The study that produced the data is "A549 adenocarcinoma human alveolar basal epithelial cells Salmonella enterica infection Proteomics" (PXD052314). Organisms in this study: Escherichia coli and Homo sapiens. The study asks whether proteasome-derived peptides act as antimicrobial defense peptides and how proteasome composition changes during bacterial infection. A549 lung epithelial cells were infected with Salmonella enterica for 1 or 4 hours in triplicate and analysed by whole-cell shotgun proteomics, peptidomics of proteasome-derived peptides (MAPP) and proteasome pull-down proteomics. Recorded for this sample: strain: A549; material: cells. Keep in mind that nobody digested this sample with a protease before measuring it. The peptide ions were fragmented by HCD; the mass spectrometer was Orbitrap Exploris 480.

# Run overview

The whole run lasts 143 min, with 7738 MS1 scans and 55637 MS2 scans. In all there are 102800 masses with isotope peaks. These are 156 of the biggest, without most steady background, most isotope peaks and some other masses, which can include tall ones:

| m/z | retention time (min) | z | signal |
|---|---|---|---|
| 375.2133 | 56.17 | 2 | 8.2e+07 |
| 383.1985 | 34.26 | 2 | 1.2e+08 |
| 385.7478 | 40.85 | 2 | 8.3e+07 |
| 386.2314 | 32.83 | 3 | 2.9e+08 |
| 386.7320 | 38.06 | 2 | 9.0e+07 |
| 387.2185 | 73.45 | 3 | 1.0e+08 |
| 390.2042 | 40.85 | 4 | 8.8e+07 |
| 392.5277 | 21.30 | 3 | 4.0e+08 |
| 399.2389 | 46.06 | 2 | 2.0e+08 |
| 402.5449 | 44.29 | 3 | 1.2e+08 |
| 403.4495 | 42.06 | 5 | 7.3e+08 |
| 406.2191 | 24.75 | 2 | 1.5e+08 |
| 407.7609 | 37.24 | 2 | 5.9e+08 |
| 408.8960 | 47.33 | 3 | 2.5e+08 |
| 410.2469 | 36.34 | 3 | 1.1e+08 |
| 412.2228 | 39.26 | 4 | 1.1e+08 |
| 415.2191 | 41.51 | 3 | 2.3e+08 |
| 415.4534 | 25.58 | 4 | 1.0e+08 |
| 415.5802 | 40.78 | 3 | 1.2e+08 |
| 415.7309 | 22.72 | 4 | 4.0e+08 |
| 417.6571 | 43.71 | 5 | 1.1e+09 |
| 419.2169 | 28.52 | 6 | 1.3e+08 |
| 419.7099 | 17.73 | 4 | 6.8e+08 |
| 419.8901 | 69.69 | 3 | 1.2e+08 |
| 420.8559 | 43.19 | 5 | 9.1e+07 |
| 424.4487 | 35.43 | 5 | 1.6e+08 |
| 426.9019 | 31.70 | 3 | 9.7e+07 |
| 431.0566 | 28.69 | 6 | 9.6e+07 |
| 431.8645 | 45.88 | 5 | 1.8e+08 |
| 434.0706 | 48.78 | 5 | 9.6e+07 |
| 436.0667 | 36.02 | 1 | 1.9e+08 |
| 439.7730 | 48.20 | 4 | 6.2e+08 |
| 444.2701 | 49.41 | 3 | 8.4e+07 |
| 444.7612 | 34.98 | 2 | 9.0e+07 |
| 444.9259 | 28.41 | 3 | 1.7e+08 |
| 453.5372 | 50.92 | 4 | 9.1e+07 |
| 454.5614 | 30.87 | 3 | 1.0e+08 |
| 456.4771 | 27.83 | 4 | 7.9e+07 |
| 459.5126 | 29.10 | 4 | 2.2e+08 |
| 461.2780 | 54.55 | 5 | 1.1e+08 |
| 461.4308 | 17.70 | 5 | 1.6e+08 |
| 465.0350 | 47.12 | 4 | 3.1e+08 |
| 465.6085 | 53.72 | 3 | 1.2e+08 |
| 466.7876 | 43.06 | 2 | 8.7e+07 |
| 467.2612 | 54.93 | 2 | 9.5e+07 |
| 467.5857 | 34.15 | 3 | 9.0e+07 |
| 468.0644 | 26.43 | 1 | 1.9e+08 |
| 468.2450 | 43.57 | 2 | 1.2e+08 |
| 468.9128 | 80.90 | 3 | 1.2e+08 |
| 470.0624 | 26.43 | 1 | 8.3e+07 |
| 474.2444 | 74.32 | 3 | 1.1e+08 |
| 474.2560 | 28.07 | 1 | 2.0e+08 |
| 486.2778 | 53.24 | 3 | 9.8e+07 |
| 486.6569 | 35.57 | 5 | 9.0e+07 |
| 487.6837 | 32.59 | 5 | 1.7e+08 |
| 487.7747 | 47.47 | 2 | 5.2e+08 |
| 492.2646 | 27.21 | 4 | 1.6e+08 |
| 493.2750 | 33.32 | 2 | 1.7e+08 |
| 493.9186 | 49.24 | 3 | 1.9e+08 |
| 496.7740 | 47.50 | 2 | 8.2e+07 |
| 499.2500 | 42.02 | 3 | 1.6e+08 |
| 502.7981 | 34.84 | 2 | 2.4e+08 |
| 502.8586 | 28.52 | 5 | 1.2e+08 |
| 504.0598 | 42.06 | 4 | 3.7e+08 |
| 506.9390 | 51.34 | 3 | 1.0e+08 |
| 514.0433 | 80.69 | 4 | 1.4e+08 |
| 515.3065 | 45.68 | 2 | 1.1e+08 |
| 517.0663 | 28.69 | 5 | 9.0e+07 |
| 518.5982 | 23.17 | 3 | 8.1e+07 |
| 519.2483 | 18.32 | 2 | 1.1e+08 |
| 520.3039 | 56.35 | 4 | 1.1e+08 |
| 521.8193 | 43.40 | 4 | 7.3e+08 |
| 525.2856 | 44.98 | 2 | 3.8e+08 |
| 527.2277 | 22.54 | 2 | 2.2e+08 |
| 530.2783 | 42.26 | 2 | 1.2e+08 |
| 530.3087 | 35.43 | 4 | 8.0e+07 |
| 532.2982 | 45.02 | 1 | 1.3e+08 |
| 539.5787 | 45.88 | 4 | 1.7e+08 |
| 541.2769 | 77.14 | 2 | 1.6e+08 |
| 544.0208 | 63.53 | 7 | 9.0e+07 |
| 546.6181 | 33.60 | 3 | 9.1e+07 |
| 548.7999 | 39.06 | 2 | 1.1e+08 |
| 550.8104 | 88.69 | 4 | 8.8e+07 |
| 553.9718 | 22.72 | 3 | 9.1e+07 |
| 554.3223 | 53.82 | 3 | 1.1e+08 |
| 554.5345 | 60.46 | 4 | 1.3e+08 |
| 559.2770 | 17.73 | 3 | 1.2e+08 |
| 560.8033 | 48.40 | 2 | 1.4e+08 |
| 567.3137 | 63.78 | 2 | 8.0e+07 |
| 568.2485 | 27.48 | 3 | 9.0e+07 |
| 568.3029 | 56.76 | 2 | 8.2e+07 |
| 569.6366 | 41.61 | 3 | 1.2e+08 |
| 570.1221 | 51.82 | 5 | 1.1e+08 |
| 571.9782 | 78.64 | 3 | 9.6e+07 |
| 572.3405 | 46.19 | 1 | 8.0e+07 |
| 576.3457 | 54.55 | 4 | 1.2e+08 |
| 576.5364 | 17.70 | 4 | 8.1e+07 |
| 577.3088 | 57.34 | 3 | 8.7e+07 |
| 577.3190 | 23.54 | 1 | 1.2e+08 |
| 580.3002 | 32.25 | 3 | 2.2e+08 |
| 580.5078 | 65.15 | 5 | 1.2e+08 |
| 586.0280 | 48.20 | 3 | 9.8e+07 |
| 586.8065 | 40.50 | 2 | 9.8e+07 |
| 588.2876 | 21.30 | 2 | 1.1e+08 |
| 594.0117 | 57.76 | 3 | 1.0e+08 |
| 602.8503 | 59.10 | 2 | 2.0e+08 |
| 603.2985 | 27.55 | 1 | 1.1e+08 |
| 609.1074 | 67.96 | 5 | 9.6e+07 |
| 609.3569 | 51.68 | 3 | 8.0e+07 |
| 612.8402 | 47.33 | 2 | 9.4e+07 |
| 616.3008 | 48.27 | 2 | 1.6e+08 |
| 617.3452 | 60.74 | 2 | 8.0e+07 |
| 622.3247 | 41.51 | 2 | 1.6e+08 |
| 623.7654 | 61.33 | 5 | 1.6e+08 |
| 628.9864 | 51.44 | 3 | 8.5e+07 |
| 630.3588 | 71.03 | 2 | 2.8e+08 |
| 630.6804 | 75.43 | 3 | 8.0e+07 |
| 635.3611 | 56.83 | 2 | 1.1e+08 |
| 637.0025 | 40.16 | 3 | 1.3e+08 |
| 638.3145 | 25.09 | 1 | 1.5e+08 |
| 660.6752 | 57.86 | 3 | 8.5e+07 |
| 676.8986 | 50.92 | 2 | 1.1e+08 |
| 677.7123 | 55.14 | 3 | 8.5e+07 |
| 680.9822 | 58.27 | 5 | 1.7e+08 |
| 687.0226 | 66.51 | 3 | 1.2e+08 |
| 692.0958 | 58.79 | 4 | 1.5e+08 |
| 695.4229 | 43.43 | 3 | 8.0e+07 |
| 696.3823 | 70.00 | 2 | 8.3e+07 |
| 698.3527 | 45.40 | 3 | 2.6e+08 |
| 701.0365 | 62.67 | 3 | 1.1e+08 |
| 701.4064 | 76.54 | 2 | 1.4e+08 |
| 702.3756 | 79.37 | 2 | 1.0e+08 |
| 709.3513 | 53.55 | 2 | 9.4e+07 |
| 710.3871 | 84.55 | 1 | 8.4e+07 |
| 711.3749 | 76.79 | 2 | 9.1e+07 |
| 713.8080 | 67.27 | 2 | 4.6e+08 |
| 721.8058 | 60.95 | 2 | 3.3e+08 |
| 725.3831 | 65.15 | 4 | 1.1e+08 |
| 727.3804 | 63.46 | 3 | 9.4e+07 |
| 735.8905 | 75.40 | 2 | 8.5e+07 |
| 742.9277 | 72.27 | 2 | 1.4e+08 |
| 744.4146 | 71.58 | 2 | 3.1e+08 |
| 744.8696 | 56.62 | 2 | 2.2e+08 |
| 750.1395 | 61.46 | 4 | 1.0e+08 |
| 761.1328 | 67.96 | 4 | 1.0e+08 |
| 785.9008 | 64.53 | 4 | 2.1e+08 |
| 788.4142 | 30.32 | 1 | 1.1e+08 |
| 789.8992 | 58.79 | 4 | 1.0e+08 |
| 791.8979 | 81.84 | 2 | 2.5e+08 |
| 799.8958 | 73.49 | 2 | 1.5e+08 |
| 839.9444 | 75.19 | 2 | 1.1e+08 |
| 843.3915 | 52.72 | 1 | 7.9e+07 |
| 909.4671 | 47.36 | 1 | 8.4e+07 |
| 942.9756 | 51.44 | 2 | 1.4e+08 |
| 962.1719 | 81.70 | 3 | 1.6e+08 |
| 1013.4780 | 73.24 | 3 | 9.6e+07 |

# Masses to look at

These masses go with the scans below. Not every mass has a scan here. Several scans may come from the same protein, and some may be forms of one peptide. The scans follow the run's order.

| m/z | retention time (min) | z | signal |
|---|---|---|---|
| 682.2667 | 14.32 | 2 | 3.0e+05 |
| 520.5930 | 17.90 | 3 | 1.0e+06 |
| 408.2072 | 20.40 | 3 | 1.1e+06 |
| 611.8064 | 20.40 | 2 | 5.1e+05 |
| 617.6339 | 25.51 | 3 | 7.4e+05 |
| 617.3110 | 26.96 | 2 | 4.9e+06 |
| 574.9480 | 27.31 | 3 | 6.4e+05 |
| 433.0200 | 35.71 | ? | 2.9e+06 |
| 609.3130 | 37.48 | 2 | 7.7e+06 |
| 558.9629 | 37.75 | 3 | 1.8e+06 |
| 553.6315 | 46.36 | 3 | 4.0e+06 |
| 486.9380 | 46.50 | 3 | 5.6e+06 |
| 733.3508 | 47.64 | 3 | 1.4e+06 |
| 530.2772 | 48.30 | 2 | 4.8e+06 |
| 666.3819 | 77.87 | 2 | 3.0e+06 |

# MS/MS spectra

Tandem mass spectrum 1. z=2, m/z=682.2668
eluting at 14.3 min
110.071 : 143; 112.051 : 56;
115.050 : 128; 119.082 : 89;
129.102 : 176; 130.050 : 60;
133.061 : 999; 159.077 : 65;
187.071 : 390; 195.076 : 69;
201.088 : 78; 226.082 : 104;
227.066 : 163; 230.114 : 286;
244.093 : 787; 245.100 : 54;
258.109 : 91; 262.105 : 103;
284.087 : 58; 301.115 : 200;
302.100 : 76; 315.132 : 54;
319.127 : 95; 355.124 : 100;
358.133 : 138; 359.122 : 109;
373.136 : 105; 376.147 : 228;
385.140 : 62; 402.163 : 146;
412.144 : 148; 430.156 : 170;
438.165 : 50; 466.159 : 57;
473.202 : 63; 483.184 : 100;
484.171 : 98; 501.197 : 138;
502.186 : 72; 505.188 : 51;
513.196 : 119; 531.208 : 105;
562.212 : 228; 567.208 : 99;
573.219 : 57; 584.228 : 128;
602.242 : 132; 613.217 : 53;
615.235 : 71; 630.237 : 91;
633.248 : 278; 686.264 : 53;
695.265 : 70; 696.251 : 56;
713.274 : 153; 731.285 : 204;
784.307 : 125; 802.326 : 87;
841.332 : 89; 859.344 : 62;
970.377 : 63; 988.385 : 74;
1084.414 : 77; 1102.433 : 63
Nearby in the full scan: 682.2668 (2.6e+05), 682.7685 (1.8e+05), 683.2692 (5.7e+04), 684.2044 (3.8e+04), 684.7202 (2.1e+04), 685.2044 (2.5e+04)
Annotation: y1 (133.061), y2 (262.105), y3 (319.127), y4 (376.147), y5 (505.188), y6 (562.212), y7 (633.248), b2 (230.114), b4 (402.163), b5 (531.208), b6 (602.242), b7 (731.285), b8 (802.326), b9 (859.344), b10 (988.385), b12 (1102.433), y1-H2O (115.050), y2-H2O (244.093), y3-H2O (301.115), y3-NH3 (302.100), y4-H2O (358.133), y4-NH3 (359.122), y7-H2O (615.235), b4-NH3 (385.140), b5-H2O (513.196), b6-H2O (584.228), b7-H2O (713.274), b8-H2O (784.307), b9-H2O (841.332), b10-H2O (970.377), b12-H2O (1084.414), internal-GE-CO (159.077), internal-GE (187.071), internal-EA (201.088), internal-EAG (258.109), internal-AGEG (315.132), internal-GDEA (373.136), internal-QGDE (430.156)
ID: TQGDEAEAGEGGEN
Estimated probability: 99%

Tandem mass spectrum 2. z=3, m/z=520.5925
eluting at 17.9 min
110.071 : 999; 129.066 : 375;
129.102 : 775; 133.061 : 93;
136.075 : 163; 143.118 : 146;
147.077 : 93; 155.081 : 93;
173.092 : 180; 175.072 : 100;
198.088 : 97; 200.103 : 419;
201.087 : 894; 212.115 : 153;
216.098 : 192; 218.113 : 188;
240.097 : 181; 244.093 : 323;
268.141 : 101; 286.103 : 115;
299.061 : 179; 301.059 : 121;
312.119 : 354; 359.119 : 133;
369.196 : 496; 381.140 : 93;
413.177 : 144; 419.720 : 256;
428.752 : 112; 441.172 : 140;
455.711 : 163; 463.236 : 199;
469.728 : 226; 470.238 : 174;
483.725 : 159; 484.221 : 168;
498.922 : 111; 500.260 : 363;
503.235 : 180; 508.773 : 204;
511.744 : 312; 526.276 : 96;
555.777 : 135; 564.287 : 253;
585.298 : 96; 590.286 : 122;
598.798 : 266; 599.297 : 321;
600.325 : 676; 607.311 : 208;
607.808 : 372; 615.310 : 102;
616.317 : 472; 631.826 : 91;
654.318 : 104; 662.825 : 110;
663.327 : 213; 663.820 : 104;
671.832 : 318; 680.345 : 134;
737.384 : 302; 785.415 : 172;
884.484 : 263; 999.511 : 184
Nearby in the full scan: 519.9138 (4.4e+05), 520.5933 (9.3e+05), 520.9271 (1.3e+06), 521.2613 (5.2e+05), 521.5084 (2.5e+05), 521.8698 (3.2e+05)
Annotation: y2 (218.113), b2 (129.066), b3 (244.093), b4 (359.119), b6 (615.310), b8 (785.415), b9 (884.484), b10 (999.511), b10 2+ (500.260), b11 2+ (564.287), b12 2+ (607.808), b13 2+ (671.832), y2-H2O (200.103), y2-NH3 (201.087), b7-H2O (654.318), b11-NH3 2+ (555.777), b12-H2O 2+ (598.798), b12-NH3 2+ (599.297), b13-H2O 2+ (662.825), b13-NH3 2+ (663.327), a3 (216.098)
ID: AGDDKKGIVDQSQQA
Estimated probability: 99%

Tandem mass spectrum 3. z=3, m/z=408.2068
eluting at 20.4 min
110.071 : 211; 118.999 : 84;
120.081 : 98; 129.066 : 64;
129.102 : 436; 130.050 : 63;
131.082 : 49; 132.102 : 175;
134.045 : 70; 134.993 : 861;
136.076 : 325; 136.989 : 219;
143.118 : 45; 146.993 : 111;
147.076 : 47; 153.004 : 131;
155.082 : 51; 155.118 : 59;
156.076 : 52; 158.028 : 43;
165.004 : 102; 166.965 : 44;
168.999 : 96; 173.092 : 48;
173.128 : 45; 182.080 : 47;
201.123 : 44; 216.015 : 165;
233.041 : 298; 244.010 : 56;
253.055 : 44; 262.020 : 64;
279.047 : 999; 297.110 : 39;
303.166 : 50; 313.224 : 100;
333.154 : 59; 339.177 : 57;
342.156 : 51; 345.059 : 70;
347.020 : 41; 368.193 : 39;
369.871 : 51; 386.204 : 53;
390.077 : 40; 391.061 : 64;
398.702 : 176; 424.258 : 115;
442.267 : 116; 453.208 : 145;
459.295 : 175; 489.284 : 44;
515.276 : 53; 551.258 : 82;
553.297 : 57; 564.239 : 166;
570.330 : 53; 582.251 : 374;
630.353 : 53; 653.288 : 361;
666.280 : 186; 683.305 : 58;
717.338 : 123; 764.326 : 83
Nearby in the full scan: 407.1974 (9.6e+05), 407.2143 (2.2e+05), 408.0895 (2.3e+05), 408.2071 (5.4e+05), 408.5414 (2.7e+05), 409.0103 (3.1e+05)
Annotation: y1 (134.045), y2 (297.110), y3 (453.208), y4 (582.251), y5 (653.288), b3 (313.224), b4 (442.267), b5 (570.330), y4-H2O (564.239), y6-NH3 (764.326), b4-H2O (424.258), b5-NH3 (553.297), immonium Y (136.076)
ID: KLAEQAERYD
Estimated probability: 99%

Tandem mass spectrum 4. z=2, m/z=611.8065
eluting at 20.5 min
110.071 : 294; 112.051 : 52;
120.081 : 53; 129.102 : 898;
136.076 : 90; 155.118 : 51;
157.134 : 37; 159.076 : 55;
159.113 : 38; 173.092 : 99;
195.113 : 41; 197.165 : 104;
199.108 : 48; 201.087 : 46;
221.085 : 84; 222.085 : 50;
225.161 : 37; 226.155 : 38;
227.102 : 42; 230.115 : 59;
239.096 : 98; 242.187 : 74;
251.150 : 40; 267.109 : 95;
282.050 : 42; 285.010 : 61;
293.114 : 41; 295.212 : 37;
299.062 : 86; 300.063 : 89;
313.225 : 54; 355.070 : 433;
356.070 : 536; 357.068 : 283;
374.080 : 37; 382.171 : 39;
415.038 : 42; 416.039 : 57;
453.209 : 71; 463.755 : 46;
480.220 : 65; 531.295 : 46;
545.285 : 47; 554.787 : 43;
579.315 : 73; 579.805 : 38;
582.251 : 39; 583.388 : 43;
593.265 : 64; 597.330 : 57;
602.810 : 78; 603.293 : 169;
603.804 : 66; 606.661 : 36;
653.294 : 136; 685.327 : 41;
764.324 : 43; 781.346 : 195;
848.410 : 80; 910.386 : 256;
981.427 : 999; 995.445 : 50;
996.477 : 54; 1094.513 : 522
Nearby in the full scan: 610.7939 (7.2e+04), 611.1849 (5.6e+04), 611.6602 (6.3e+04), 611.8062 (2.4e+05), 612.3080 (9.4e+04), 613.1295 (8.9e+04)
The same neutral mass as scan 3, in a different charge state and at about the same time. Recurring here: that scan's b3, y3, y4 and y5.
Annotation: y3 (453.209), y4 (582.251), y5 (653.294), y6 (781.346), y7 (910.386), y8 (981.427), y9 (1094.513), b2 (242.187), b3 (313.225), b8 2+ (463.755), b9 2+ (545.285), y6-NH3 (764.324), y6-H2O 2+ (382.171), b2-NH3 (225.161), b3-H2O (295.212), p-H2O 2+ (602.810), p-NH3 2+ (603.293), immonium Y (136.076)
ID: KLAEQAERYD
Estimated probability: 99%

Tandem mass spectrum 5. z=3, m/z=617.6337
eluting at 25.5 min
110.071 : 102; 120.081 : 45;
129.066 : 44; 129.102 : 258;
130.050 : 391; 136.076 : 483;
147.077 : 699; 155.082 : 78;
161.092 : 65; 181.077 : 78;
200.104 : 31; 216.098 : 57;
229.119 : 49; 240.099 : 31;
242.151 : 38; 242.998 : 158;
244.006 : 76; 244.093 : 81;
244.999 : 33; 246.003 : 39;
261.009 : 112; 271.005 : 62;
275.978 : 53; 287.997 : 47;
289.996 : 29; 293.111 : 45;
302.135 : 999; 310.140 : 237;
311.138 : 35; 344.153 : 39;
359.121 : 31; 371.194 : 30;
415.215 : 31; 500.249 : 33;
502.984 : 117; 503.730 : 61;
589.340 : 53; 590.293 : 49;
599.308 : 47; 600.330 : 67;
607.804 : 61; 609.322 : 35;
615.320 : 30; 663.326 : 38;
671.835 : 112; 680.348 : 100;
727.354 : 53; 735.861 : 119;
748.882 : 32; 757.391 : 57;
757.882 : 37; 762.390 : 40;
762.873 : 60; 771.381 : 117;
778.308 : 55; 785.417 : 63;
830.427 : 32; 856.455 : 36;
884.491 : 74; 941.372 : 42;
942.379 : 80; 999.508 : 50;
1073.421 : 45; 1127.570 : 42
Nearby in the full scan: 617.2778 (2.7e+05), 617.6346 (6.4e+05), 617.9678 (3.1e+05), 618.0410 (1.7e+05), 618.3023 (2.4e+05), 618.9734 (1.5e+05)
Against scan 2, the neutral mass is about 291.12 Da heavier. Shared peaks include that scan's b2, b3, b4, b8, b9, b10, b12 2+ and b13 2+.
Annotation: y1 (147.077), y2 (310.140), b2 (129.066), b3 (244.093), b4 (359.121), b8 (785.417), b9 (884.491), b10 (999.508), b11 (1127.570), b12 2+ (607.804), b13 2+ (671.835), b14 2+ (735.861), b15 2+ (771.381), y1-NH3 (130.050), y2-NH3 (293.111), b13-NH3 2+ (663.326), b14-NH3 2+ (727.354), b15-NH3 2+ (762.873), a3 (216.098), internal-QA (200.104), immonium Y (136.076)
ID: AGDDKKGIVDQSQQAYQ
Estimated probability: 99%

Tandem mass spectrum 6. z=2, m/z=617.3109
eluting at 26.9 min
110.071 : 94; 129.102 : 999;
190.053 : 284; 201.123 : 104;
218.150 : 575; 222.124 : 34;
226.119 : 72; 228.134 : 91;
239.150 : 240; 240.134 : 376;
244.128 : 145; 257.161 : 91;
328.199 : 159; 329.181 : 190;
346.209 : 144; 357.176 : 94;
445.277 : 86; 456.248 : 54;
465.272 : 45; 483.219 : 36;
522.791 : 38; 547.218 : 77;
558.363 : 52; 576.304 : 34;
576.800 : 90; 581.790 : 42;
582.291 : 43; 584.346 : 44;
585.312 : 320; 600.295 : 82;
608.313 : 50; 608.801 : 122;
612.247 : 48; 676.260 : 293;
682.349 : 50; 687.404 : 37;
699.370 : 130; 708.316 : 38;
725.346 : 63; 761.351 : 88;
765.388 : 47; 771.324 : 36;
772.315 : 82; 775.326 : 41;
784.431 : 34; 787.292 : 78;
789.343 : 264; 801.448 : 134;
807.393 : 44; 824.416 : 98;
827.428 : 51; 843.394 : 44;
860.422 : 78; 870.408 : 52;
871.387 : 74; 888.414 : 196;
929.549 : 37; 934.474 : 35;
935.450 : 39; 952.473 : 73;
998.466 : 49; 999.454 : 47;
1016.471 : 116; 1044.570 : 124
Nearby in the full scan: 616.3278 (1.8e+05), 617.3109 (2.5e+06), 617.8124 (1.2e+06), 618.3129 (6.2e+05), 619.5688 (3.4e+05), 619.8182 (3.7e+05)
Annotation: y2 (218.150), y3 (346.209), y4 (445.277), y5 (558.363), y6 (687.404), y7 (801.448), y8 (929.549), y8 2+ (465.272), y9 (1044.570), y9 2+ (522.791), b1 (190.053), b4 (547.218), b5 (676.260), b6 (789.343), b7 (888.414), b8 (1016.471), y2-NH3 (201.123), y3-H2O (328.199), y3-NH3 (329.181), b4-CH4SO (483.219), b6-CH4SO (725.346), b6-NH3 (772.315), b7-CH4SO (824.416), b7-H2O (870.408), b7-NH3 (871.387), b8-CH4SO (952.473), b8-H2O (998.466), b8-NH3 (999.454), a6 (761.351), a7 (860.422), p-CH4SO 2+ (585.312), p-NH3 2+ (608.801), internal-VQ (228.134), internal-DK (244.128), internal-QK (257.161), internal-NEL (357.176), internal-NELV (456.248)
ID: (ac)-M(ox)DKNELVQKA
Estimated probability: 99%

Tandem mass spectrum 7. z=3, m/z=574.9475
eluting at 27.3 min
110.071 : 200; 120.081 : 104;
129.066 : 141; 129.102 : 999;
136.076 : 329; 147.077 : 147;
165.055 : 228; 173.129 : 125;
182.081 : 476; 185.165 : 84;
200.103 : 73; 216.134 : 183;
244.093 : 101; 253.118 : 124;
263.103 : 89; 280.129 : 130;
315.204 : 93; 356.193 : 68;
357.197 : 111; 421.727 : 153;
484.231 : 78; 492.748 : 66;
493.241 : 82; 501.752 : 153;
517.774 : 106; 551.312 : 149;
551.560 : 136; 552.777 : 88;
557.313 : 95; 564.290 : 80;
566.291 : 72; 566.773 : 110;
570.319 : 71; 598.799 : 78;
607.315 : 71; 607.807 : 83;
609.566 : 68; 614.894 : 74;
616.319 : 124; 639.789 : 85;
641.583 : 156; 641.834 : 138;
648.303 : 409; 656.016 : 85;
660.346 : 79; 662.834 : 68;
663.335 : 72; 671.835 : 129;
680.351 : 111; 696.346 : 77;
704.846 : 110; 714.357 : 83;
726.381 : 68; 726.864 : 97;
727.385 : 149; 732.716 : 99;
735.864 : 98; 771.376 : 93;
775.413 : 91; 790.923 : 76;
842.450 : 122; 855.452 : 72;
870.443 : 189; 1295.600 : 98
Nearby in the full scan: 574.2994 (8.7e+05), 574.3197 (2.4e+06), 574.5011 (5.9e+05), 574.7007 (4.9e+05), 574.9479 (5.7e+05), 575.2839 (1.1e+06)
Relative to scan 5, the neutral mass is about 128.06 Da lighter. Recurring here: scan 5's b2, b3, b12 2+, b13 2+, b14 2+ and b15 2+. Shifted by that mass: scan 5's y2 to 182.081 (y1 here).
Annotation: y1 (182.081), y2 (253.118), b2 (129.066), b3 (244.093), b11 2+ (564.290), b12 2+ (607.807), b13 2+ (671.835), b14 2+ (735.864), b15 2+ (771.376), b12-H2O 2+ (598.799), b13-H2O 2+ (662.834), b14-H2O 2+ (726.864), immonium Y (136.076), b13-H2O 2+ iso1 (663.335)
ID: AGDDKKGIVDQSQQAY
Estimated probability: 90%

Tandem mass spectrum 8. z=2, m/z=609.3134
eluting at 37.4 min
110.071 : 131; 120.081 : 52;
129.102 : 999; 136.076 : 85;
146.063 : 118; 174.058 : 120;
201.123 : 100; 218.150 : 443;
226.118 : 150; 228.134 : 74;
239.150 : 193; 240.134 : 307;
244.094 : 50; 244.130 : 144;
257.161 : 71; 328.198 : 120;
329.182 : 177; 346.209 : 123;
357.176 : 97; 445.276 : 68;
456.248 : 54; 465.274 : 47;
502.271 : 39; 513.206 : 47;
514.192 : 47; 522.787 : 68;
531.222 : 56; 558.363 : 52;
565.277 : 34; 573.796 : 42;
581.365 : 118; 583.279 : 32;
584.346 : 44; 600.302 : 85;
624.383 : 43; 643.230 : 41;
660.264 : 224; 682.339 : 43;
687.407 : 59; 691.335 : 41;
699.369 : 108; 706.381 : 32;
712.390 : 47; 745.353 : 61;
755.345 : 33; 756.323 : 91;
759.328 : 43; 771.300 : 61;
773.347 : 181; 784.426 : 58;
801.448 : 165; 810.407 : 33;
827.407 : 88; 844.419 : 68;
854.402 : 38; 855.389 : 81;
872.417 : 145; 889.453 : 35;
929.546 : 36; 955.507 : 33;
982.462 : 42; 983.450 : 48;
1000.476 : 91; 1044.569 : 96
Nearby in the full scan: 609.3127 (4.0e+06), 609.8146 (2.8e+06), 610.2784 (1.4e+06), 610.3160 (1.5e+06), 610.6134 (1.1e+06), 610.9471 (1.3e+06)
Compared with scan 6, the neutral mass is about 15.99 Da lighter. The peaks in common include that scan's y4, y5, y6, y7, y8, y8 2+, y9 and y9 2+. Shifted by that mass: scan 6's b1 to 174.058, b4 to 531.222, b5 to 660.264, b6 to 773.347, b7 to 872.417.
Annotation: y2 (218.150), y3 (346.209), y4 (445.276), y5 (558.363), y6 (687.407), y7 (801.448), y8 (929.546), y8 2+ (465.274), y9 (1044.569), y9 2+ (522.787), b1 (174.058), b4 (531.222), b5 (660.264), b6 (773.347), b7 (872.417), b8 (1000.476), y2-NH3 (201.123), y3-H2O (328.198), y3-NH3 (329.182), y7-NH3 (784.426), b4-NH3 (514.192), b6-H2O (755.345), b6-NH3 (756.323), b7-H2O (854.402), b7-NH3 (855.389), b8-H2O (982.462), b8-NH3 (983.450), a1 (146.063), a6 (745.353), a7 (844.419), p-H2O 2+ (600.302), internal-VQ (228.134), internal-NE (244.094), internal-DK (244.130), internal-QK (257.161), internal-NEL (357.176), internal-NELV (456.248)
ID: (ac)-MDKNELVQKA
Estimated probability: 99%

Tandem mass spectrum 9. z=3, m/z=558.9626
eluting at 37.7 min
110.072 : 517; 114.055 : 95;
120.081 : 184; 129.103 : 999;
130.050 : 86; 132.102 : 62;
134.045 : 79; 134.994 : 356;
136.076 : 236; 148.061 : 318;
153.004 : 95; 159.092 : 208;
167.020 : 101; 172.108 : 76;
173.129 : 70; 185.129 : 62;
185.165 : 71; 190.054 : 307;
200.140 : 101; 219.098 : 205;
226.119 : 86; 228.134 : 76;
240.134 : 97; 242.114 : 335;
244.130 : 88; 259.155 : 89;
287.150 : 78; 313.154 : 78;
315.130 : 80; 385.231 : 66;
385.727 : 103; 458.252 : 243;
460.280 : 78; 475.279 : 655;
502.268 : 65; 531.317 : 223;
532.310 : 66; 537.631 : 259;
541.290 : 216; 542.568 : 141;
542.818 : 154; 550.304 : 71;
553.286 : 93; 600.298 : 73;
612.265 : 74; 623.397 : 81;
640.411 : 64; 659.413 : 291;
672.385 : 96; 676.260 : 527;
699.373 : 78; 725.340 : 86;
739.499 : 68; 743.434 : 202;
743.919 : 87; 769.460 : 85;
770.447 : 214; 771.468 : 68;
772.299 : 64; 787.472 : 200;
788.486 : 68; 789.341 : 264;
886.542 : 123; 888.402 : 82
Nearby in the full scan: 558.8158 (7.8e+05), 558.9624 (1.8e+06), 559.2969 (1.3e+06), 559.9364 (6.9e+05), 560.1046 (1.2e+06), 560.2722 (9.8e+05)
Relative to scan 6, the neutral mass is about 441.26 Da heavier. The peaks in common include scan 6's b1, b5, b6 and b7. Shifted by that mass: scan 6's y2 to 659.413 (y6 here), y3 to 787.472 (y7 here), y4 to 886.542 (y8 here).
Annotation: y1 (148.061), y2 (219.098), y4 (460.280), y5 (531.317), y6 (659.413), y7 (787.472), y8 (886.542), b1 (190.054), b5 (676.260), b6 (789.341), b7 (888.402), y1-H2O (130.050), y7-H2O (769.460), y7-NH3 (770.447), y7-H2O 2+ (385.231), y7-NH3 2+ (385.727), b5-CH4SO (612.265), p-CH4SO 3+ (537.631), p-NH3 3+ (553.286)
ID: (ac)-M(ox)DKNELVQKAKLAE
Estimated probability: 99%

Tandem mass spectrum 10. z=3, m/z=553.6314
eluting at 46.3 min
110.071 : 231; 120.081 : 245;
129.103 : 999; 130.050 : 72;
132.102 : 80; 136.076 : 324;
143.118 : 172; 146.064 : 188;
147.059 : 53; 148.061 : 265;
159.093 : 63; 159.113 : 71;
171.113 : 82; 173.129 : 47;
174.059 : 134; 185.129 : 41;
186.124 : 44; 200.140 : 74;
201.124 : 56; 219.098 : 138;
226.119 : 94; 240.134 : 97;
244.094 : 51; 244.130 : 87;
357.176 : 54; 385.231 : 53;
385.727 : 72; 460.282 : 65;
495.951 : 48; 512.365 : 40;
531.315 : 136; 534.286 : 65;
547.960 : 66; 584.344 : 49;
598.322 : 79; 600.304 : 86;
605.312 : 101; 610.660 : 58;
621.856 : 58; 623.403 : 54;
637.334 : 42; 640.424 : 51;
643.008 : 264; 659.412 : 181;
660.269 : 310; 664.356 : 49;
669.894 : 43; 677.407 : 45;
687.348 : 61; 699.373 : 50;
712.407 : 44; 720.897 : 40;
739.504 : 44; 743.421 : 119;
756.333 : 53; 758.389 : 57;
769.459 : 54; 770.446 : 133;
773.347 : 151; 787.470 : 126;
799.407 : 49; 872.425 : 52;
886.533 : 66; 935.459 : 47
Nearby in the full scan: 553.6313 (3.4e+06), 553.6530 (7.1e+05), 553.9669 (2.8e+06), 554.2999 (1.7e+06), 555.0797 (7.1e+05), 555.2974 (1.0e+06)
Relative to scan 9, the neutral mass is about 15.99 Da lighter. Recurring here: scan 9's y1, y2, y4, y5, y6, y7 and y8. Moved by the same mass: scan 9's b1 to 174.059, b5 to 660.269, b6 to 773.347, b7 to 872.425.
Annotation: y1 (148.061), y2 (219.098), y4 (460.282), y5 (531.315), y6 (659.412), y7 (787.470), y8 (886.533), y11 2+ (621.856), y13 2+ (743.421), y13 3+ (495.951), b1 (174.059), b5 (660.269), b6 (773.347), b7 (872.425), b10 2+ (600.304), b11 2+ (664.356), b12 2+ (720.897), y1-H2O (130.050), y7-H2O (769.459), y7-NH3 (770.446), y7-H2O 2+ (385.231), y7-NH3 2+ (385.727), b6-NH3 (756.333), a1 (146.064), p-NH3 3+ (547.960), internal-NEL (357.176)
ID: (ac)-MDKNELVQKAKLAE
Estimated probability: 99%

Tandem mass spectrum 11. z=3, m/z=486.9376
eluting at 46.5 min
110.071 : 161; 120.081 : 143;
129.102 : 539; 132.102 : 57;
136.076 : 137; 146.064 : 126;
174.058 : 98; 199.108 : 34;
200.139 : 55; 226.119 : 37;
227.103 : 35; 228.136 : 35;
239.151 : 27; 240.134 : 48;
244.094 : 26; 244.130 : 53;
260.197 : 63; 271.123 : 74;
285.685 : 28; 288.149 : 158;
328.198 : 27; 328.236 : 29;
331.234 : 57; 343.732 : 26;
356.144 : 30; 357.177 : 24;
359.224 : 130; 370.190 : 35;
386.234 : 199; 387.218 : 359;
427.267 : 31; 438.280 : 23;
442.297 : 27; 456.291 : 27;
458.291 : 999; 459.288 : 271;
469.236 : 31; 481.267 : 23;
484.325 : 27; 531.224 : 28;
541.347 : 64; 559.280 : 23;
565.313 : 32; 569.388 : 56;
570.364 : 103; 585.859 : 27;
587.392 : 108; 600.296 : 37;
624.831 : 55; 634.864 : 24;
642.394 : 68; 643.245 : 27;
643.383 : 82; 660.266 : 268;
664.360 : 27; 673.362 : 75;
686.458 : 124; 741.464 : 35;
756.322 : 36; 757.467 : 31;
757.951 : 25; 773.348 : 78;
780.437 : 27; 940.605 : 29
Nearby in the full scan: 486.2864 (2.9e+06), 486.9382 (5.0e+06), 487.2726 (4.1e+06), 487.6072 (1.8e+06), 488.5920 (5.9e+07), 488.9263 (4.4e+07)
Against scan 10, this peptide measures about 200.08 Da lighter. Shared peaks include scan 10's b1, b5, b6 and b11 2+. Moved by the same mass, divided by the ion's charge: that scan's y4 to 260.197 (y2 here), y5 to 331.234 (y3 here), y7 to 587.392 (y5 here), y8 to 686.458 (y6 here), y13 2+ to 643.383 (y11 2+ here).
Annotation: y1 (132.102), y2 (260.197), y3 (331.234), y5 (587.392), y6 (686.458), y6 2+ (343.732), y10 2+ (585.859), y11 2+ (643.383), b1 (174.058), b4 (531.224), b5 (660.266), b6 (773.348), b11 2+ (664.360), y4-NH3 (442.297), y5-NH3 (570.364), y5-NH3 2+ (285.685), y11-NH3 2+ (634.864), b5-NH3 (643.245), b6-NH3 (756.322), a1 (146.064), p-NH3 3+ (481.267), internal-QKA (328.198), internal-KAK (328.236), internal-NEL (357.177), internal-VQKA (427.267), internal-QKAK (456.291)
ID: (ac)-MDKNELVQKAKL
Estimated probability: 99%

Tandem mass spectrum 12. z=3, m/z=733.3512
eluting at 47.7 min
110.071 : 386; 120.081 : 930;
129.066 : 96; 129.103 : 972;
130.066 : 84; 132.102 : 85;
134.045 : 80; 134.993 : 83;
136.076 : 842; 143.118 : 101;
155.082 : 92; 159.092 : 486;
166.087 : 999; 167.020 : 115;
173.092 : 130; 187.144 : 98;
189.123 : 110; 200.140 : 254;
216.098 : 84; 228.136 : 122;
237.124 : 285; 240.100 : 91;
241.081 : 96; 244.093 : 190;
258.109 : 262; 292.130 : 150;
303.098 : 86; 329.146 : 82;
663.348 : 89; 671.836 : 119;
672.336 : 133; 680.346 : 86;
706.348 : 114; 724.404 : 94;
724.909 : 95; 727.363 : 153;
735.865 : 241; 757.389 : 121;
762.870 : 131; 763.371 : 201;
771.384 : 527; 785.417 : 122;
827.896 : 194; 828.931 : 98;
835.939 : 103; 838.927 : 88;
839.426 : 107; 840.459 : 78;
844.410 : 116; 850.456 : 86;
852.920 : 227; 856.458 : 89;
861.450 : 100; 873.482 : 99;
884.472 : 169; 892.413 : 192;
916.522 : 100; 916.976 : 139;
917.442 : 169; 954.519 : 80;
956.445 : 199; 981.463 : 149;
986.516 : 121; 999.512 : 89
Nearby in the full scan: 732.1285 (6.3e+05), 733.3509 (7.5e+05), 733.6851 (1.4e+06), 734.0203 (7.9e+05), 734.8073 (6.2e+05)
Compared with scan 5, the neutral mass is about 347.15 Da heavier. The peaks in common include that scan's b2, b3, b8, b10, b13 2+, b14 2+ and b15 2+.
Annotation: y1 (166.087), y2 (237.124), b2 (129.066), b3 (244.093), b7 (672.336), b8 (785.417), b10 (999.512), b13 2+ (671.836), b14 2+ (735.865), b15 2+ (771.384), b16 2+ (852.920), b18 2+ (981.463), b15-NH3 2+ (762.870), b16-NH3 2+ (844.410), a3 (216.098), internal-QE-H2O (240.100), internal-QE (258.109), internal-YQ (292.130), internal-QEA (329.146), immonium F (120.081), immonium Y (136.076), b15-NH3 2+ iso1 (763.371)
ID: AGDDKKGIVDQSQQAYQEAF
Estimated probability: 99%

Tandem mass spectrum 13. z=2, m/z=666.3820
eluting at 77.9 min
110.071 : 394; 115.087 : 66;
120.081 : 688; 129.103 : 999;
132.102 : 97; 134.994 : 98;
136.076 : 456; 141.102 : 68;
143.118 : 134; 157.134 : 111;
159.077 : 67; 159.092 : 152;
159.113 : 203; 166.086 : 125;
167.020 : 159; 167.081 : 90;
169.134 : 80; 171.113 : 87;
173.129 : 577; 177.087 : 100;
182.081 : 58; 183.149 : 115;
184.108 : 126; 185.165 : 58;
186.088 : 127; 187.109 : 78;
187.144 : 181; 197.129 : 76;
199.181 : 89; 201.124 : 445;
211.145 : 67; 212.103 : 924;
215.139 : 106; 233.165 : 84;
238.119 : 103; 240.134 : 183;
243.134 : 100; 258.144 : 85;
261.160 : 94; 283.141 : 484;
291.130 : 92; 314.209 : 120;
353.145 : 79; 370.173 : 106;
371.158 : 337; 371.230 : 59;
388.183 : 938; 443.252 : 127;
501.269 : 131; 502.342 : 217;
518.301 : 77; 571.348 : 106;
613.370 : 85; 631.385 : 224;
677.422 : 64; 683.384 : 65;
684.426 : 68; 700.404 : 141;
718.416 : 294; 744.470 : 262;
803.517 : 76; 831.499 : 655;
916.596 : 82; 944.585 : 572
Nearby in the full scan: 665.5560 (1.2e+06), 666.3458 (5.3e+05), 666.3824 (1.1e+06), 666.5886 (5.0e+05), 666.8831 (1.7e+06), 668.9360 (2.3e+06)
Annotation: y2 (177.087), y3 (291.130), y4 (388.183), y5 (501.269), b2 (201.124), b3 (314.209), b4 (443.252), b5 (571.348), b6 (718.416), b7 (831.499), b8 (944.585), y2-H2O (159.077), y4-H2O (370.173), y4-NH3 (371.158), b6-H2O (700.404), a2 (173.129), internal-IP-CO (183.149), internal-PN-CO (184.108), internal-NA (186.088), internal-IP (211.145), internal-PN (212.103), internal-LE-CO (215.139), internal-FL-CO (233.165), internal-EK-H2O (240.134), internal-LE (243.134), internal-EK (258.144), internal-FL (261.160), internal-PNA (283.141), internal-LEK (371.230), internal-KFLI (502.342), internal-LEKF (518.301), immonium F (120.081)
ID: SLLEKFLIPNAS
Estimated probability: 99%

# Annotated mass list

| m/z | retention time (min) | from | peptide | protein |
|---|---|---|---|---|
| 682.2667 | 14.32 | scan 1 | TQGDEAEAGEGGEN | YWHAZ |
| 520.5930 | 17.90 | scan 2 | AGDDKKGIVDQSQQA | YWHAZ |
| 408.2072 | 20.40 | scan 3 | KLAEQAERYD | YWHAZ (or a close relative) |
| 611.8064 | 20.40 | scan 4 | KLAEQAERYD | YWHAZ (or a close relative) |
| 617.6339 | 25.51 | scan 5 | AGDDKKGIVDQSQQAYQ | YWHAZ |
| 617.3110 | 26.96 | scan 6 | (ac)-M(ox)DKNELVQKA | YWHAZ |
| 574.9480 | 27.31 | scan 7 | AGDDKKGIVDQSQQAY | YWHAZ |
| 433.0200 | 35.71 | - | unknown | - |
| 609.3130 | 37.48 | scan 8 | (ac)-MDKNELVQKA | YWHAZ |
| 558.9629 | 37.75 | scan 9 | (ac)-M(ox)DKNELVQKAKLAE | YWHAZ |
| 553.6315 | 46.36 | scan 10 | (ac)-MDKNELVQKAKLAE | YWHAZ |
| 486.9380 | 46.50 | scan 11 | (ac)-MDKNELVQKAKL | YWHAZ |
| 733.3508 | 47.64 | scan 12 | AGDDKKGIVDQSQQAYQEAF | YWHAZ |
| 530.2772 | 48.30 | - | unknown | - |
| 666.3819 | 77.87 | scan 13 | SLLEKFLIPNAS | YWHAZ |

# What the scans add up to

- Scans 1, 2, 3, 4, 5, 6, 7, 8, 9, 10, 11, 12 and 13: 10 peptides of 14-3-3 protein zeta/delta (YWHAZ, P63104). These scans cover residues 1-20, 99-110, 134-153 and 232-245 of its 245 residues. 1 of the peptides could also come from a close relative.